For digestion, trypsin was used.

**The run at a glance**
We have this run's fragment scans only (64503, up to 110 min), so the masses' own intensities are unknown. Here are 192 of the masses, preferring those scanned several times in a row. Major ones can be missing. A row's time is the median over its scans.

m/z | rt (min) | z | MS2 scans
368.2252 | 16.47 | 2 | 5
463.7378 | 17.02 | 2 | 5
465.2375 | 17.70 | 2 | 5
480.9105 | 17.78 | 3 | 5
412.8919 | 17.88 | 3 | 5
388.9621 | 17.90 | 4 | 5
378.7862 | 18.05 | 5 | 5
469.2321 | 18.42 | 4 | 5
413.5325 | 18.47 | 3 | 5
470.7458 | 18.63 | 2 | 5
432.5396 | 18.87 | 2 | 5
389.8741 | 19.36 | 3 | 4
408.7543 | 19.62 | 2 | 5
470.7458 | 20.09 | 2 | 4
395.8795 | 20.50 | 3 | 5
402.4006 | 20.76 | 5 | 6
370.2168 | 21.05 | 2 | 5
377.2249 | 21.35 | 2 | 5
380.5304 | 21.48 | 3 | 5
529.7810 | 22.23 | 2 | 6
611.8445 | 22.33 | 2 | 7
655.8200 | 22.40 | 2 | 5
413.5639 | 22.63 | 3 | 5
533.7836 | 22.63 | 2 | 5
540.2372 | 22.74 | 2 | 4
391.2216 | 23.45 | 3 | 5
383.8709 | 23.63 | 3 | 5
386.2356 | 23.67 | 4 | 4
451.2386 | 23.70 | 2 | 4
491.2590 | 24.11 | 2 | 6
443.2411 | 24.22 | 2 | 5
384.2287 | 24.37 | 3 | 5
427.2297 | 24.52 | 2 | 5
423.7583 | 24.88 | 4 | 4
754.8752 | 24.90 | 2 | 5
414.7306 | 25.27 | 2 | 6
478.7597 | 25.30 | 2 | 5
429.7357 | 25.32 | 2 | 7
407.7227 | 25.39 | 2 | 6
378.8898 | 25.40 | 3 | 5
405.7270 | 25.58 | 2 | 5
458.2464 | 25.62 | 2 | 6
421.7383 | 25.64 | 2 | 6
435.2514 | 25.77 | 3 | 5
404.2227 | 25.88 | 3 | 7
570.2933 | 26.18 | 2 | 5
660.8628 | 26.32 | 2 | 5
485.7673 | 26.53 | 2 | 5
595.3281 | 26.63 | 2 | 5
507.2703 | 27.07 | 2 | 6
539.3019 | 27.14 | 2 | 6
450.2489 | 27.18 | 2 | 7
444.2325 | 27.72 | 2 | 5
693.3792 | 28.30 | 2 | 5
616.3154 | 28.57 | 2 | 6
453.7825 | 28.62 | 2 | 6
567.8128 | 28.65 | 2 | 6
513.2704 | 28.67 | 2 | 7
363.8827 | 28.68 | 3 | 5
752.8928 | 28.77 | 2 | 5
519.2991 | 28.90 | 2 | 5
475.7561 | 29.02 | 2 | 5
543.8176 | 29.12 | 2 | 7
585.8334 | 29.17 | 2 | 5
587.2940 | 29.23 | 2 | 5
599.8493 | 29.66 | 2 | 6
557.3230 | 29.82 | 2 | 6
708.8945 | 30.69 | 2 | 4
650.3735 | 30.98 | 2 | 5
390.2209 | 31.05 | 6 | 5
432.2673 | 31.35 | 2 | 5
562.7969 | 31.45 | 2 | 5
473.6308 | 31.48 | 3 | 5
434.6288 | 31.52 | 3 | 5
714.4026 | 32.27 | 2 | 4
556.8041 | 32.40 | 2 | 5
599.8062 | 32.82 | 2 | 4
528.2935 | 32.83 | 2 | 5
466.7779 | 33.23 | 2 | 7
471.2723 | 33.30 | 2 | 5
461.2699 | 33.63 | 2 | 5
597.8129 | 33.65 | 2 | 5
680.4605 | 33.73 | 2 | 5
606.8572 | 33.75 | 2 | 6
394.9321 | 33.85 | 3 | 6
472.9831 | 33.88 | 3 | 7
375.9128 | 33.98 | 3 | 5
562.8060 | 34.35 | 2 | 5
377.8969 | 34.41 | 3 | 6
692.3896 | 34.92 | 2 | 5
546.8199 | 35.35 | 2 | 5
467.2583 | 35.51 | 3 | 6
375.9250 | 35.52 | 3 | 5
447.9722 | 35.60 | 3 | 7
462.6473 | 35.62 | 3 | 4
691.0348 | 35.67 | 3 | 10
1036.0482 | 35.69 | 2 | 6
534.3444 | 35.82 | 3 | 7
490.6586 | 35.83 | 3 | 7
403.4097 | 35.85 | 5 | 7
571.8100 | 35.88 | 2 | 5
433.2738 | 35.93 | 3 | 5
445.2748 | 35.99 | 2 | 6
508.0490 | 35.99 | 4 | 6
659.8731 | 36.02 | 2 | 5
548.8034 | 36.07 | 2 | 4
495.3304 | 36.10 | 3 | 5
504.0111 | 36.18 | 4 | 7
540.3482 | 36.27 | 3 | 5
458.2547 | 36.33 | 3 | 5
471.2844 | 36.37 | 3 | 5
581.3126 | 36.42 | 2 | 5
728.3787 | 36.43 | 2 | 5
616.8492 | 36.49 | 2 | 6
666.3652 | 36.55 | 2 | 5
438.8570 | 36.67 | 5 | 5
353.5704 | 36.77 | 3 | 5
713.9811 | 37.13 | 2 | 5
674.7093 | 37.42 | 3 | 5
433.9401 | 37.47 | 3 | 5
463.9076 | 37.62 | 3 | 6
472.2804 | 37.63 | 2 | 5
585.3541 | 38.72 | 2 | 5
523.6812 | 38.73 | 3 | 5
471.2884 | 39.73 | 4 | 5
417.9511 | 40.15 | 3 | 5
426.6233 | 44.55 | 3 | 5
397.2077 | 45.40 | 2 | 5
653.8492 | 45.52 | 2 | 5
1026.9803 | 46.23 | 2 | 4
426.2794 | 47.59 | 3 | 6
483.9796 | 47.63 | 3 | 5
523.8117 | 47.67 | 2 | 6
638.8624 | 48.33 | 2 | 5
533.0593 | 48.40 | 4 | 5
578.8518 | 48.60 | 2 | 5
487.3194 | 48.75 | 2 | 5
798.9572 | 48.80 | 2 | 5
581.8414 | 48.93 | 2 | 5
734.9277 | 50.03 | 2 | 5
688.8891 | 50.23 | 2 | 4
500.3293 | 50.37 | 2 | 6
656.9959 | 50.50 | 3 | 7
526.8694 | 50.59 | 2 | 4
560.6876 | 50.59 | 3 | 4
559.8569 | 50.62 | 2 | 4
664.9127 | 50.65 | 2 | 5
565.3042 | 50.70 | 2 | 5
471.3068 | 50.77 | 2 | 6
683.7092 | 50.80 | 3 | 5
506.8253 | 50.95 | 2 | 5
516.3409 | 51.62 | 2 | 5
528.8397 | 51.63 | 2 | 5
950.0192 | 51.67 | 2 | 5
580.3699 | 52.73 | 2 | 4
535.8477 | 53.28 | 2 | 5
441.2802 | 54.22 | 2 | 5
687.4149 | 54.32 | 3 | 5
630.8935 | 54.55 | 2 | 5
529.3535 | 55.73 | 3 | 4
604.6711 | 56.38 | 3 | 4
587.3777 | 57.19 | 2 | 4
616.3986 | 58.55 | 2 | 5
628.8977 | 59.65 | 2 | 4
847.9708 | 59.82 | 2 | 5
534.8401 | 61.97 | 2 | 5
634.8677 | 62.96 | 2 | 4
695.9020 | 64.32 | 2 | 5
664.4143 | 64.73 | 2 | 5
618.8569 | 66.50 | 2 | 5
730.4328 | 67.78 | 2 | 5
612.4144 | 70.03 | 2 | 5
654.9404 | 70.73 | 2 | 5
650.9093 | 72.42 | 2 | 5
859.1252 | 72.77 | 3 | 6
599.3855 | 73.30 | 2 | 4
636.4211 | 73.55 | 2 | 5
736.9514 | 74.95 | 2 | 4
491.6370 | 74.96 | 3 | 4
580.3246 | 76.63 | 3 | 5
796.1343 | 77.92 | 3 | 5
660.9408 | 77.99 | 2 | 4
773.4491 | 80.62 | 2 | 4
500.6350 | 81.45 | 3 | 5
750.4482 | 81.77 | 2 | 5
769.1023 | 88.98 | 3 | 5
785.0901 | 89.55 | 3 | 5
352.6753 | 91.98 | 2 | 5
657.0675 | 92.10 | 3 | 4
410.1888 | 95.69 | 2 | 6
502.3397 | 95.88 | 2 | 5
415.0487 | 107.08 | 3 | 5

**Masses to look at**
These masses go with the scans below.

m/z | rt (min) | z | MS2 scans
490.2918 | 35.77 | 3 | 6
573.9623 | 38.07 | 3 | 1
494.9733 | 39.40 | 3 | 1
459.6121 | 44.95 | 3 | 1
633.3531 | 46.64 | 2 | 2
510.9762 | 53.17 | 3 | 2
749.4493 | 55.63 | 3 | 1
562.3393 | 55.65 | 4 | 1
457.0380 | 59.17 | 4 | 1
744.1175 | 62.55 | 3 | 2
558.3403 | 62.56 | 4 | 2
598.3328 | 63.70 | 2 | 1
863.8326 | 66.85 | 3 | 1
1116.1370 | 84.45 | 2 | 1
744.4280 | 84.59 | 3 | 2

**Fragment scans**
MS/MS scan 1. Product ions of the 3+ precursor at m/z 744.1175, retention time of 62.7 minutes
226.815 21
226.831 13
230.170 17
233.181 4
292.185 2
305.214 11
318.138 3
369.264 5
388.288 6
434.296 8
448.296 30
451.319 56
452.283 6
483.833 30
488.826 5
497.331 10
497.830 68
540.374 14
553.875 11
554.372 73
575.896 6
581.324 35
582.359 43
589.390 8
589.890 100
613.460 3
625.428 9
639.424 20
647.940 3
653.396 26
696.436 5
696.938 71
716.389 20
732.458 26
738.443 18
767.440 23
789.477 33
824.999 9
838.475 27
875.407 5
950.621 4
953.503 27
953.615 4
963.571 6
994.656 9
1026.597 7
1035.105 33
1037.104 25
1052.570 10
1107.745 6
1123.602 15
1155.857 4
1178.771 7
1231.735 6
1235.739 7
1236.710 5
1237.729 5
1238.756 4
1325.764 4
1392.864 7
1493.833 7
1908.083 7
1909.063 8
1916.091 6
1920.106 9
Sequence: (+304.21)-K(+304.21)GTVIAVDANAMK(+304.21) (confidence 0.99)
Matched peaks: 305.214 -> intact tag, 369.264 -> b1(2+), 434.296 -> y1-NH3, 448.296 -> b3(2+), 451.319 -> y1, 488.826 -> b4-H2O(2+), 497.830 -> b4(2+), 554.372 -> b5(2+), 582.359 -> y2, 589.890 -> b6(2+), 639.424 -> b7(2+), 653.396 -> y3, 696.938 -> b8(2+), 732.458 -> b9(2+), 738.443 -> precursor-NH3(3+), 767.440 -> y4, 789.477 -> b10(2+), 824.999 -> b11(2+), 838.475 -> y5, 953.503 -> y6, 994.656 -> b4, 1052.570 -> y7, 1107.745 -> b5, 1123.602 -> y8, 1178.771 -> b6, 1392.864 -> b8, 1493.833 -> y12

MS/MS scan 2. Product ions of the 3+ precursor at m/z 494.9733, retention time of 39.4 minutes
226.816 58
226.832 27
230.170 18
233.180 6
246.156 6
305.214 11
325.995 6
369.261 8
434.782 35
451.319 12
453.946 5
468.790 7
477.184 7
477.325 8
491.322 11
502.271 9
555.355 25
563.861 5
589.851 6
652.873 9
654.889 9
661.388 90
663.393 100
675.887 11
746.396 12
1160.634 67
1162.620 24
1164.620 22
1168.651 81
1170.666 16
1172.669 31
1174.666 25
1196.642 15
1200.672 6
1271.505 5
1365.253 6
Sequence: (+304.21)-K(+304.21)MIQQAR (confidence 0.90)
Matched peaks: 246.156 -> y2, 305.214 -> intact tag, 369.261 -> b1(2+), 434.782 -> b2(2+), 491.322 -> b3(2+), 502.271 -> y4, 555.355 -> b4(2+), 746.396 -> y6

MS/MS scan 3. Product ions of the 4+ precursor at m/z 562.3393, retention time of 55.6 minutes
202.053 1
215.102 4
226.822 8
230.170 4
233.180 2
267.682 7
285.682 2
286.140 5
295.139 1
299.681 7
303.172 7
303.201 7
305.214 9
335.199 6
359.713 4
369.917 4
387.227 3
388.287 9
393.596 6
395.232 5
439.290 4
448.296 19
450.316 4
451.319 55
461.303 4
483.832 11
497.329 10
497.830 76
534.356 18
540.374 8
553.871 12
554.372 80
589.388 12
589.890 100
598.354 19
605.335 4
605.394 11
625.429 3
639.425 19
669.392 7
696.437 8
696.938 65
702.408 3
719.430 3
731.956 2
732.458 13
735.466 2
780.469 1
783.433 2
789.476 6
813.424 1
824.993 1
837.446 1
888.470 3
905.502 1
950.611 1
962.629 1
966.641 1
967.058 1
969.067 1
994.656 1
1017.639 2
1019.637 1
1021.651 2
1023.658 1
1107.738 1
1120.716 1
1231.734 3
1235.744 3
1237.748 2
Compared with scan 1, the neutral mass is about 16.00 Da heavier. Shared peaks include that scan's b5(2+), b6(2+), b7(2+), b8(2+), b9(2+), b10(2+), b11(2+) and y1. Shifted by that mass: scan 1's y2 to 598.354, y3 to 669.392, y4 to 783.433.
Sequence: (+304.21)-K(+304.21)GTVIAVDANAM(+15.99)K(+304.21) (confidence 0.99)
Matched peaks: 215.102 -> internal-VD, 267.682 -> y2-CH4SO(2+), 286.140 -> internal-AVD, 299.681 -> y2(2+), 303.201 -> y3-CH4SO(2+), 305.214 -> intact tag, 335.199 -> y3(2+), 439.290 -> b3-H2O(2+), 448.296 -> b3(2+), 451.319 -> y1, 497.830 -> b4(2+), 534.356 -> y2-CH4SO, 554.372 -> b5(2+), 589.890 -> b6(2+), 598.354 -> y2, 605.394 -> y3-CH4SO, 639.425 -> b7(2+), 669.392 -> y3, 696.938 -> b8(2+), 732.458 -> b9(2+), 780.469 -> b10-H2O(2+), 783.433 -> y4, 789.476 -> b10(2+), 824.993 -> b11(2+), 837.446 -> y5-NH3, 905.502 -> y6-CH4SO, 994.656 -> b4, 1107.738 -> b5

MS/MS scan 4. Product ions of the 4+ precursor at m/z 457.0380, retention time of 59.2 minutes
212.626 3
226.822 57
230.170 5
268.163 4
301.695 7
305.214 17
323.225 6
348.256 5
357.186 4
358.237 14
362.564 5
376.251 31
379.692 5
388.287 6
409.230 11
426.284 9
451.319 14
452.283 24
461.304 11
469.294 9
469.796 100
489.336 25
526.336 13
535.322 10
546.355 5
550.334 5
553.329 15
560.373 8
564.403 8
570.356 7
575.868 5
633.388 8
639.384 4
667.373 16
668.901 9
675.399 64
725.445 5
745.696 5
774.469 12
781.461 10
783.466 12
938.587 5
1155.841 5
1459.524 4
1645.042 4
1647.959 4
Sequence: (+304.21)-AIADVLPK(+304.21)PHR (confidence 0.99)
Matched peaks: 305.214 -> intact tag, 348.256 -> a1, 376.251 -> b1, 409.230 -> y3, 469.796 -> y5(2+), 489.336 -> b2, 526.336 -> y6(2+), 560.373 -> b3, 575.868 -> y7(2+), 633.388 -> y8(2+), 668.901 -> y9(2+), 675.399 -> b4, 725.445 -> y10(2+), 774.469 -> b5, 938.587 -> y5

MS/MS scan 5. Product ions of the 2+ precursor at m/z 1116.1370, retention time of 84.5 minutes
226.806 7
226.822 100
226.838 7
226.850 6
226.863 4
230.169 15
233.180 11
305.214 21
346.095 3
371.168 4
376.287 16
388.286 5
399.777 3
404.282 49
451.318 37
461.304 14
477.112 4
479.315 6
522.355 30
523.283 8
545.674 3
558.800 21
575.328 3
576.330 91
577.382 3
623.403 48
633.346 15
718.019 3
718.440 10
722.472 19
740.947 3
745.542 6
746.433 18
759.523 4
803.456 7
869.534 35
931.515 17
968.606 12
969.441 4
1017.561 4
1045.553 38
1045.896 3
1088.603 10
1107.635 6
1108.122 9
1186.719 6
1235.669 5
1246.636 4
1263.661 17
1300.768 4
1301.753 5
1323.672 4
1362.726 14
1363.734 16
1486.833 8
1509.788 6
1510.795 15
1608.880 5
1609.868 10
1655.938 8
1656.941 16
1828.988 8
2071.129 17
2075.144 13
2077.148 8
Sequence: (+304.21)-VGN(+0.98)GIGQNAFVFVTAK(+304.21) (confidence 0.99)
Matched peaks: 305.214 -> intact tag, 371.168 -> internal-GQNA, 376.287 -> a1, 404.282 -> b1, 451.318 -> y1, 461.304 -> b2, 522.355 -> y2, 576.330 -> b3, 623.403 -> y3, 633.346 -> b4, 718.440 -> a5, 722.472 -> y4, 746.433 -> b5, 803.456 -> b6, 869.534 -> y5, 931.515 -> b7, 968.606 -> y6, 1017.561 -> a8, 1045.553 -> b8, 1186.719 -> y8, 1235.669 -> a10, 1246.636 -> b10-NH3, 1263.661 -> b10, 1362.726 -> b11, 1363.734 -> b11 M+1, 1509.788 -> b12, 1655.938 -> y13, 1656.941 -> y13 M+1

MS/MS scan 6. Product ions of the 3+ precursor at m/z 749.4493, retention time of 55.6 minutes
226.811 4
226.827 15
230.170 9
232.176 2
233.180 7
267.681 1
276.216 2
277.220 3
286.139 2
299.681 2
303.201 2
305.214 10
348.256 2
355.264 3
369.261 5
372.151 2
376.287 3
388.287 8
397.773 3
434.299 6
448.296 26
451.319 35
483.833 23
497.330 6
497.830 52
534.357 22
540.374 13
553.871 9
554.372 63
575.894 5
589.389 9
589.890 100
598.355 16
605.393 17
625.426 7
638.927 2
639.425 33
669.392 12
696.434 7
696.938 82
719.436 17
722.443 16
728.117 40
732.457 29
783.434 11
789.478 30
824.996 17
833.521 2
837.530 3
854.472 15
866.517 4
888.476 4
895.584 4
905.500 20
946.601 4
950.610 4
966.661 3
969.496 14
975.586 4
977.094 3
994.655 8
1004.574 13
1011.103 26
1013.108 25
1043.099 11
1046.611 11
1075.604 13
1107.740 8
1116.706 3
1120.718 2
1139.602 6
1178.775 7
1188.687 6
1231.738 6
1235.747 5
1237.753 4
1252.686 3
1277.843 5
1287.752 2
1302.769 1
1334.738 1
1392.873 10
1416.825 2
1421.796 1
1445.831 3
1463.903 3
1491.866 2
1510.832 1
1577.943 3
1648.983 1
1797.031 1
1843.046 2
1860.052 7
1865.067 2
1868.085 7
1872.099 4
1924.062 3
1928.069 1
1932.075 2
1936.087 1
Same neutral mass as scan 3, at another charge and at about the same time. The peaks in common include scan 3's b9(2+), b10(2+), b11(2+), y1, y2, y2(2+), y3 and y4.
Sequence: (+304.21)-K(+304.21)GTVIAVDANAM(+15.99)K(+304.21) (confidence 0.99)
Matched peaks: 267.681 -> y2-CH4SO(2+), 286.139 -> internal-AVD, 299.681 -> y2(2+), 305.214 -> intact tag, 369.261 -> b1(2+), 372.151 -> internal-DANA, 397.773 -> b2(2+), 448.296 -> b3(2+), 451.319 -> y1, 497.830 -> b4(2+), 534.357 -> y2-CH4SO, 554.372 -> b5(2+), 589.890 -> b6(2+), 598.355 -> y2, 605.393 -> y3-CH4SO, 639.425 -> b7(2+), 669.392 -> y3, 696.938 -> b8(2+), 719.436 -> y4-CH4SO, 728.117 -> precursor-CH4SO(3+), 732.457 -> b9(2+), 783.434 -> y4, 789.478 -> b10(2+), 824.996 -> b11(2+), 854.472 -> y5, 895.584 -> b3, 905.500 -> y6-CH4SO, 966.661 -> a4, 969.496 -> y6, 994.655 -> b4, 1004.574 -> y7-CH4SO, 1075.604 -> y8-CH4SO, 1107.740 -> b5, 1139.602 -> y8, 1178.775 -> b6, 1188.687 -> y9-CH4SO, 1252.686 -> y9, 1277.843 -> b7, 1287.752 -> y10-CH4SO, 1334.738 -> y10-NH3, 1392.873 -> b8, 1445.831 -> y12-CH4SO, 1463.903 -> b9, 1577.943 -> b10, 1648.983 -> b11

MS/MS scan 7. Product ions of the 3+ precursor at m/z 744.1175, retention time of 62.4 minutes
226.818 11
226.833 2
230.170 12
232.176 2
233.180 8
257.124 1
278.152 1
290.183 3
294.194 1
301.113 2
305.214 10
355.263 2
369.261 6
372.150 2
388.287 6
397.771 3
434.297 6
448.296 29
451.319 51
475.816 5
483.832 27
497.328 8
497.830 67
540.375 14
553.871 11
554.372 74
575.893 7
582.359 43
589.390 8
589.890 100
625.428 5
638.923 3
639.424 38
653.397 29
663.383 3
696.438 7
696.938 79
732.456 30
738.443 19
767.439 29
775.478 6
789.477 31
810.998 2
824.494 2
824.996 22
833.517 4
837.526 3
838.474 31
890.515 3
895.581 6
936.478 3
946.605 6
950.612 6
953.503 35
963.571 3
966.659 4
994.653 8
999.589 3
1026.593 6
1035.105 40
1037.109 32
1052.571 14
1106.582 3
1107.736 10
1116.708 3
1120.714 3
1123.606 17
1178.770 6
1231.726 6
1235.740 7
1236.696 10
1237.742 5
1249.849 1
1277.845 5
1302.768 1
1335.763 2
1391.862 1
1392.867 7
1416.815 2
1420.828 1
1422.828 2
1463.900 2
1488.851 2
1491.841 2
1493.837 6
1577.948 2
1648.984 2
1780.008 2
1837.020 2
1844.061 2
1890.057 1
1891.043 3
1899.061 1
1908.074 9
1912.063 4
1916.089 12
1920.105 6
The same precursor as scan 1 and at about the same time. The peaks in common include that scan's y2, y3, y4, y5, y6, y7, y8 and y12.
Sequence: (+304.21)-K(+304.21)GTVIAVDANAMK(+304.21) (confidence 0.99)
Matched peaks: 257.124 -> internal-ANA, 301.113 -> internal-DAN, 305.214 -> intact tag, 369.261 -> b1(2+), 372.150 -> internal-DANA, 397.771 -> b2(2+), 434.297 -> y1-NH3, 448.296 -> b3(2+), 451.319 -> y1, 497.830 -> b4(2+), 554.372 -> b5(2+), 582.359 -> y2, 589.890 -> b6(2+), 639.424 -> b7(2+), 653.397 -> y3, 696.938 -> b8(2+), 732.456 -> b9(2+), 738.443 -> precursor-NH3(3+), 767.439 -> y4, 789.477 -> b10(2+), 824.996 -> b11(2+), 838.474 -> y5, 890.515 -> b12(2+), 895.581 -> b3, 936.478 -> y6-NH3, 953.503 -> y6, 966.659 -> a4, 994.653 -> b4, 1052.571 -> y7, 1106.582 -> y8-NH3, 1107.736 -> b5, 1123.606 -> y8, 1178.770 -> b6, 1236.696 -> y9, 1249.849 -> a7, 1277.845 -> b7, 1335.763 -> y10, 1392.867 -> b8, 1463.900 -> b9, 1493.837 -> y12, 1577.948 -> b10, 1648.984 -> b11

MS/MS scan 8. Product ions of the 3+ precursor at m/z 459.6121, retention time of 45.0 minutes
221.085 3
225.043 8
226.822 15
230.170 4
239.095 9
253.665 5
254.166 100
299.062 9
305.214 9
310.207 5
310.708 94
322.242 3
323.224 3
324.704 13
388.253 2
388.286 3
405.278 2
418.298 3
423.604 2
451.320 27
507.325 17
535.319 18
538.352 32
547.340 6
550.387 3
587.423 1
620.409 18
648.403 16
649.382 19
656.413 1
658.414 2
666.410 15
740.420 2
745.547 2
Sequence: no confident match

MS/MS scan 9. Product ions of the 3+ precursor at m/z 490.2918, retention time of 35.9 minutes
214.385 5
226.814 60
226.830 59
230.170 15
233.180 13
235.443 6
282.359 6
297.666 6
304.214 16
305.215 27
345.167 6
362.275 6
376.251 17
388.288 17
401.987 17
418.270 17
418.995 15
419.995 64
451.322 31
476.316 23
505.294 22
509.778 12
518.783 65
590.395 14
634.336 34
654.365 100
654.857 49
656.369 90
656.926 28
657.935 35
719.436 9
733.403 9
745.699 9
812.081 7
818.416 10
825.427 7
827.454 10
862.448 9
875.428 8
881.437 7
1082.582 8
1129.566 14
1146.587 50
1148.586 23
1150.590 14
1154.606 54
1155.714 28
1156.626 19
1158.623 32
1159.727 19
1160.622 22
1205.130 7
Sequence: (+304.21)-AEEVERK(+304.21) (confidence 0.99)
Matched peaks: 304.214 -> y2(2+), 305.215 -> intact tag, 376.251 -> b1, 418.270 -> y4(2+), 451.322 -> y1, 505.294 -> b2, 509.778 -> b6(2+), 590.395 -> y2-NH3, 634.336 -> b3, 719.436 -> y3-NH3, 733.403 -> b4, 862.448 -> b5

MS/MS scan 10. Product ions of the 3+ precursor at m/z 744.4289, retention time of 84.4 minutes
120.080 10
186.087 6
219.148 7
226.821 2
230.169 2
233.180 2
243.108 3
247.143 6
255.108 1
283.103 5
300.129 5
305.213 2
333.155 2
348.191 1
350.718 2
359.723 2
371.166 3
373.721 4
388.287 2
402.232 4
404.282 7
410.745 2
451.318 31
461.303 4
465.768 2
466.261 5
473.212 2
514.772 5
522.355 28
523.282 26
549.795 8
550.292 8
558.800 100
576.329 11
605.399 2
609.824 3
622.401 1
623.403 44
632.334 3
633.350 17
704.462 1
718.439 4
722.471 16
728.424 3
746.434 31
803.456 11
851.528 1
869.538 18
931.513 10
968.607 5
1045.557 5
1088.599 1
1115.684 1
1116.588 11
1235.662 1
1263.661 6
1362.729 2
Same neutral mass as scan 5, at another charge and at about the same time. Shared peaks include scan 5's b10, b11, y1, y2, y3, y4, y5 and y6.
Sequence: (+304.21)-VGN(+0.98)GIGQNAFVFVTAK(+304.21) (confidence 0.99)
Matched peaks: 120.080 -> imm(F), 186.087 -> internal-GQ, 219.148 -> internal-FV-CO, 243.108 -> internal-QN, 247.143 -> internal-FV, 300.129 -> internal-GQN, 305.213 -> intact tag, 333.155 -> internal-NAF, 348.191 -> internal-FVT, 371.166 -> internal-GQNA, 404.282 -> b1, 451.318 -> y1, 461.303 -> b2, 522.355 -> y2, 576.329 -> b3, 623.403 -> y3, 633.350 -> b4, 704.462 -> y4-H2O, 718.439 -> a5, 722.471 -> y4, 728.424 -> b5-H2O, 746.434 -> b5, 803.456 -> b6, 851.528 -> y5-H2O, 869.538 -> y5, 931.513 -> b7, 968.607 -> y6, 1045.557 -> b8, 1088.599 -> a9, 1115.684 -> y7, 1116.588 -> b9, 1235.662 -> a10, 1263.661 -> b10, 1362.729 -> b11

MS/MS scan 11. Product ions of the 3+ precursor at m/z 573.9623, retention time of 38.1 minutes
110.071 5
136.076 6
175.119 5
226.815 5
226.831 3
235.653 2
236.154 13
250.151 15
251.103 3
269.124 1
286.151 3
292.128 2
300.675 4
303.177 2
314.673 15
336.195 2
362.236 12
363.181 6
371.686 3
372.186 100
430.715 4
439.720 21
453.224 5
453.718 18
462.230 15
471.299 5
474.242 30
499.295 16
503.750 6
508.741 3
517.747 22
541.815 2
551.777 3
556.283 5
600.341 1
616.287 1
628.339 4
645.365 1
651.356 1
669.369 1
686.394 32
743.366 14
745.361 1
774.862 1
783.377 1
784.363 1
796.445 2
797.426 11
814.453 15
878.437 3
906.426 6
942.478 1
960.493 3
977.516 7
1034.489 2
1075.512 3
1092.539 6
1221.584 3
Sequence: (+304.21)-GHEDYQIVGNQR (confidence 0.99)
Matched peaks: 110.071 -> imm(H), 136.076 -> imm(Y), 175.119 -> y1, 250.151 -> b2(2+), 286.151 -> y2-NH3, 292.128 -> internal-YQ, 303.177 -> y2, 314.673 -> b3(2+), 362.236 -> b1, 363.181 -> b4-H2O(2+), 372.186 -> b4(2+), 453.718 -> b5(2+), 471.299 -> a2, 474.242 -> y4, 499.295 -> b2, 508.741 -> b6-H2O(2+), 517.747 -> b6(2+), 556.283 -> y5-NH3, 600.341 -> a3, 628.339 -> b3, 669.369 -> y6-NH3, 686.394 -> y6, 743.366 -> b4, 797.426 -> y7-NH3, 814.453 -> y7, 878.437 -> a5, 906.426 -> b5, 960.493 -> y8-NH3, 977.516 -> y8, 1034.489 -> b6, 1075.512 -> y9-NH3, 1092.539 -> y9, 1221.584 -> y10

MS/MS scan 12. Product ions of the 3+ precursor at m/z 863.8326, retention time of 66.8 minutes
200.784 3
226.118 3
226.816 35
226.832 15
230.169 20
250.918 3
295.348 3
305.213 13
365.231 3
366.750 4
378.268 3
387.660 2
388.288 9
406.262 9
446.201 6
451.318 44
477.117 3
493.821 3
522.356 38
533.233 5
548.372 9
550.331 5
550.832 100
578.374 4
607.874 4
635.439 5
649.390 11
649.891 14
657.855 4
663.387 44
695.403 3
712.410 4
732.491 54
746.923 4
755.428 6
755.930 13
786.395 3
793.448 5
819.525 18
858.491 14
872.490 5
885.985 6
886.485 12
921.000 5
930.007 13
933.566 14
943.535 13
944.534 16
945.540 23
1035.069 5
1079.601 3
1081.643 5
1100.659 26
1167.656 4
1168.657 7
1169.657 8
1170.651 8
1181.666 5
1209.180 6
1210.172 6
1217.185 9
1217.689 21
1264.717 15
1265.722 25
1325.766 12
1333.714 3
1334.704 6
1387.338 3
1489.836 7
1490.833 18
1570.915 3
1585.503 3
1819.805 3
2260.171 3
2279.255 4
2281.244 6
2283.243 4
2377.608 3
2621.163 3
Sequence: (+304.21)-TFK(+304.21)DPQPSFNSPIAK(+304.21) (confidence 0.99)
Matched peaks: 226.118 -> internal-PQ, 305.213 -> intact tag, 366.750 -> y4(2+), 378.268 -> a1, 406.262 -> b1, 446.201 -> internal-PSFN, 451.318 -> y1, 522.356 -> y2, 533.233 -> internal-PSFNS, 550.832 -> b4(2+), 635.439 -> y3, 663.387 -> b6(2+), 695.403 -> internal-FK(+304.21)D, 732.491 -> y4, 746.923 -> b8-NH3(2+), 755.428 -> b8(2+), 819.525 -> y5, 885.985 -> b10(2+), 886.485 -> b10(2+) M+1, 933.566 -> y6, 1100.659 -> b4, 1167.656 -> y8, 1264.717 -> y9, 1325.766 -> b6, 1489.836 -> y11

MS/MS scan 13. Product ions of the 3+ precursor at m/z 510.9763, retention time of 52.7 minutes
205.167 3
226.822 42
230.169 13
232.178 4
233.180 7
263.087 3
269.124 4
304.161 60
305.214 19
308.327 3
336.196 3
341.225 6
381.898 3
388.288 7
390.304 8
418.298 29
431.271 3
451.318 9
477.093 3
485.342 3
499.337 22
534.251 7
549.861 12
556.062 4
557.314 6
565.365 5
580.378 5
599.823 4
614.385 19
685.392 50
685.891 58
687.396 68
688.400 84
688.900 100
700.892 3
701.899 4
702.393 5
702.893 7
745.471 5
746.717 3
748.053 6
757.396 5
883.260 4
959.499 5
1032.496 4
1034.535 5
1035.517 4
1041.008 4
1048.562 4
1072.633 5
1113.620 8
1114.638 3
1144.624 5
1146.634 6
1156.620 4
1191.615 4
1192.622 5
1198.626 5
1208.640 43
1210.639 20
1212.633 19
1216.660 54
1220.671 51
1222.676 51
Sequence: (+304.21)-IFK(+304.21)TEER (confidence 0.95)
Matched peaks: 304.161 -> y2, 305.214 -> intact tag, 390.304 -> a1, 418.298 -> b1, 499.337 -> b3(2+), 534.251 -> y4, 549.861 -> b4(2+), 557.314 -> y6(2+), 565.365 -> b2, 614.385 -> b5(2+), 1113.620 -> y6

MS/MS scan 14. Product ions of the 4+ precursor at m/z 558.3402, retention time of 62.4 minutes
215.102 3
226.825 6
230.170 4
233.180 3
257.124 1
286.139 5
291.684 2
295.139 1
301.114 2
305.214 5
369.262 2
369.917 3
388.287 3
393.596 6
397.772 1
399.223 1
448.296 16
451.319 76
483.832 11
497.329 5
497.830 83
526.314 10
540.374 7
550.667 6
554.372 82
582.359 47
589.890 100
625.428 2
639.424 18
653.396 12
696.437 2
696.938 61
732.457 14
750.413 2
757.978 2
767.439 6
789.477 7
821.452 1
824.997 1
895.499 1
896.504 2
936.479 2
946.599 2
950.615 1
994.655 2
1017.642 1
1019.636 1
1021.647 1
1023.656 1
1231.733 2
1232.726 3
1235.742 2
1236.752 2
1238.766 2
Same neutral mass as scan 1, at another charge and at about the same time. Recurring here: scan 1's b8(2+), b9(2+), b10(2+), b11(2+), y1, y2, y3 and y4.
Sequence: (+304.21)-K(+304.21)GTVIAVDANAMK(+304.21) (confidence 0.99)
Matched peaks: 215.102 -> internal-VD, 257.124 -> internal-ANA, 286.139 -> internal-AVD, 291.684 -> y2(2+), 301.114 -> internal-DAN, 305.214 -> intact tag, 369.262 -> b1(2+), 397.772 -> b2(2+), 399.223 -> internal-IAVD, 448.296 -> b3(2+), 451.319 -> y1, 497.830 -> b4(2+), 554.372 -> b5(2+), 582.359 -> y2, 589.890 -> b6(2+), 639.424 -> b7(2+), 653.396 -> y3, 696.938 -> b8(2+), 732.457 -> b9(2+), 750.413 -> y4-NH3, 767.439 -> y4, 789.477 -> b10(2+), 821.452 -> y5-NH3, 824.997 -> b11(2+), 936.479 -> y6-NH3, 994.655 -> b4

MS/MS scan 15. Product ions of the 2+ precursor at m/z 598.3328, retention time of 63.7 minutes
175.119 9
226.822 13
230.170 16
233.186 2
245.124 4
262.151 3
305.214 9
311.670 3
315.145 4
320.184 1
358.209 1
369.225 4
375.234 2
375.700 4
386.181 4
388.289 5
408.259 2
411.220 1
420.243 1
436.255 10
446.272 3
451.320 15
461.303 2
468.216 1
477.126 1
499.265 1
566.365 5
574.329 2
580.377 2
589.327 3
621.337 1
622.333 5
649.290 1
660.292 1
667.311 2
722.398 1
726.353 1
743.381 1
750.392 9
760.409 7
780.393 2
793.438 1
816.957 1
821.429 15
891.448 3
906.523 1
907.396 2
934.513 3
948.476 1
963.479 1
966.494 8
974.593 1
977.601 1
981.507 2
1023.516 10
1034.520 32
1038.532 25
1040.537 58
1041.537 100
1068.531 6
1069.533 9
Sequence: (+304.21)-MWQAISR (confidence 0.99)
Matched peaks: 175.119 -> y1, 245.124 -> y2-NH3, 262.151 -> y2, 305.214 -> intact tag, 358.209 -> y3-NH3, 375.234 -> y3, 408.259 -> a1, 436.255 -> b1, 446.272 -> y4, 574.329 -> y5, 589.327 -> precursor-H2O(2+), 622.333 -> b2, 722.398 -> a3, 743.381 -> y6-NH3, 750.392 -> b3, 760.409 -> y6, 793.438 -> a4, 821.429 -> b4, 906.523 -> a5, 934.513 -> b5

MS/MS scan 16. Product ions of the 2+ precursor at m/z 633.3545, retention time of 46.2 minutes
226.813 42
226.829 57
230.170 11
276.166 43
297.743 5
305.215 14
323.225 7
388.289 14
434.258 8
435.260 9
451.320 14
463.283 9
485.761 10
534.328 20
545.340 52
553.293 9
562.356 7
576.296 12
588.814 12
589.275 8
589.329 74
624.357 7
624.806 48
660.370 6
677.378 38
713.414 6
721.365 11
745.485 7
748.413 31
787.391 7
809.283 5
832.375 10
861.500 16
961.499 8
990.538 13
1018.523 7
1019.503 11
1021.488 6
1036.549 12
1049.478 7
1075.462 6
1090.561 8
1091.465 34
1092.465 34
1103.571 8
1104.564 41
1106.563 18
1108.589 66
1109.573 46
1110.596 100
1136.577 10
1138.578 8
Sequence: (+304.21)-SAVN(+0.98)AIETR (confidence 0.99)
Matched peaks: 276.166 -> y2, 305.215 -> intact tag, 463.283 -> b2, 562.356 -> b3, 589.329 -> y5, 677.378 -> b4, 748.413 -> b5, 861.500 -> b6, 990.538 -> b7

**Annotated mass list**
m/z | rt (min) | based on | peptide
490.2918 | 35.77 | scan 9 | (+304.21)-AEEVERK(+304.21)
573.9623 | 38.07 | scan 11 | (+304.21)-GHEDYQIVGNQR
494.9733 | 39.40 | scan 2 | (+304.21)-K(+304.21)MIQQAR
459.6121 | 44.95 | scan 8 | unlabelled
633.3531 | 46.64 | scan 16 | (+304.21)-SAVN(+0.98)AIETR
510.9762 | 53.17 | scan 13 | (+304.21)-IFK(+304.21)TEER
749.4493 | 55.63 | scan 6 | (+304.21)-K(+304.21)GTVIAVDANAM(+15.99)K(+304.21)
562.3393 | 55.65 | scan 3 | (+304.21)-K(+304.21)GTVIAVDANAM(+15.99)K(+304.21)
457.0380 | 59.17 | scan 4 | (+304.21)-AIADVLPK(+304.21)PHR
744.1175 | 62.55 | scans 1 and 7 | (+304.21)-K(+304.21)GTVIAVDANAMK(+304.21)
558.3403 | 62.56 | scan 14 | (+304.21)-K(+304.21)GTVIAVDANAMK(+304.21)
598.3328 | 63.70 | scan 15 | (+304.21)-MWQAISR
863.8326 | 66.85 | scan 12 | (+304.21)-TFK(+304.21)DPQPSFNSPIAK(+304.21)
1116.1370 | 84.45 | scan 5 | (+304.21)-VGN(+0.98)GIGQNAFVFVTAK(+304.21)
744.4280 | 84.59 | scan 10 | (+304.21)-VGN(+0.98)GIGQNAFVFVTAK(+304.21)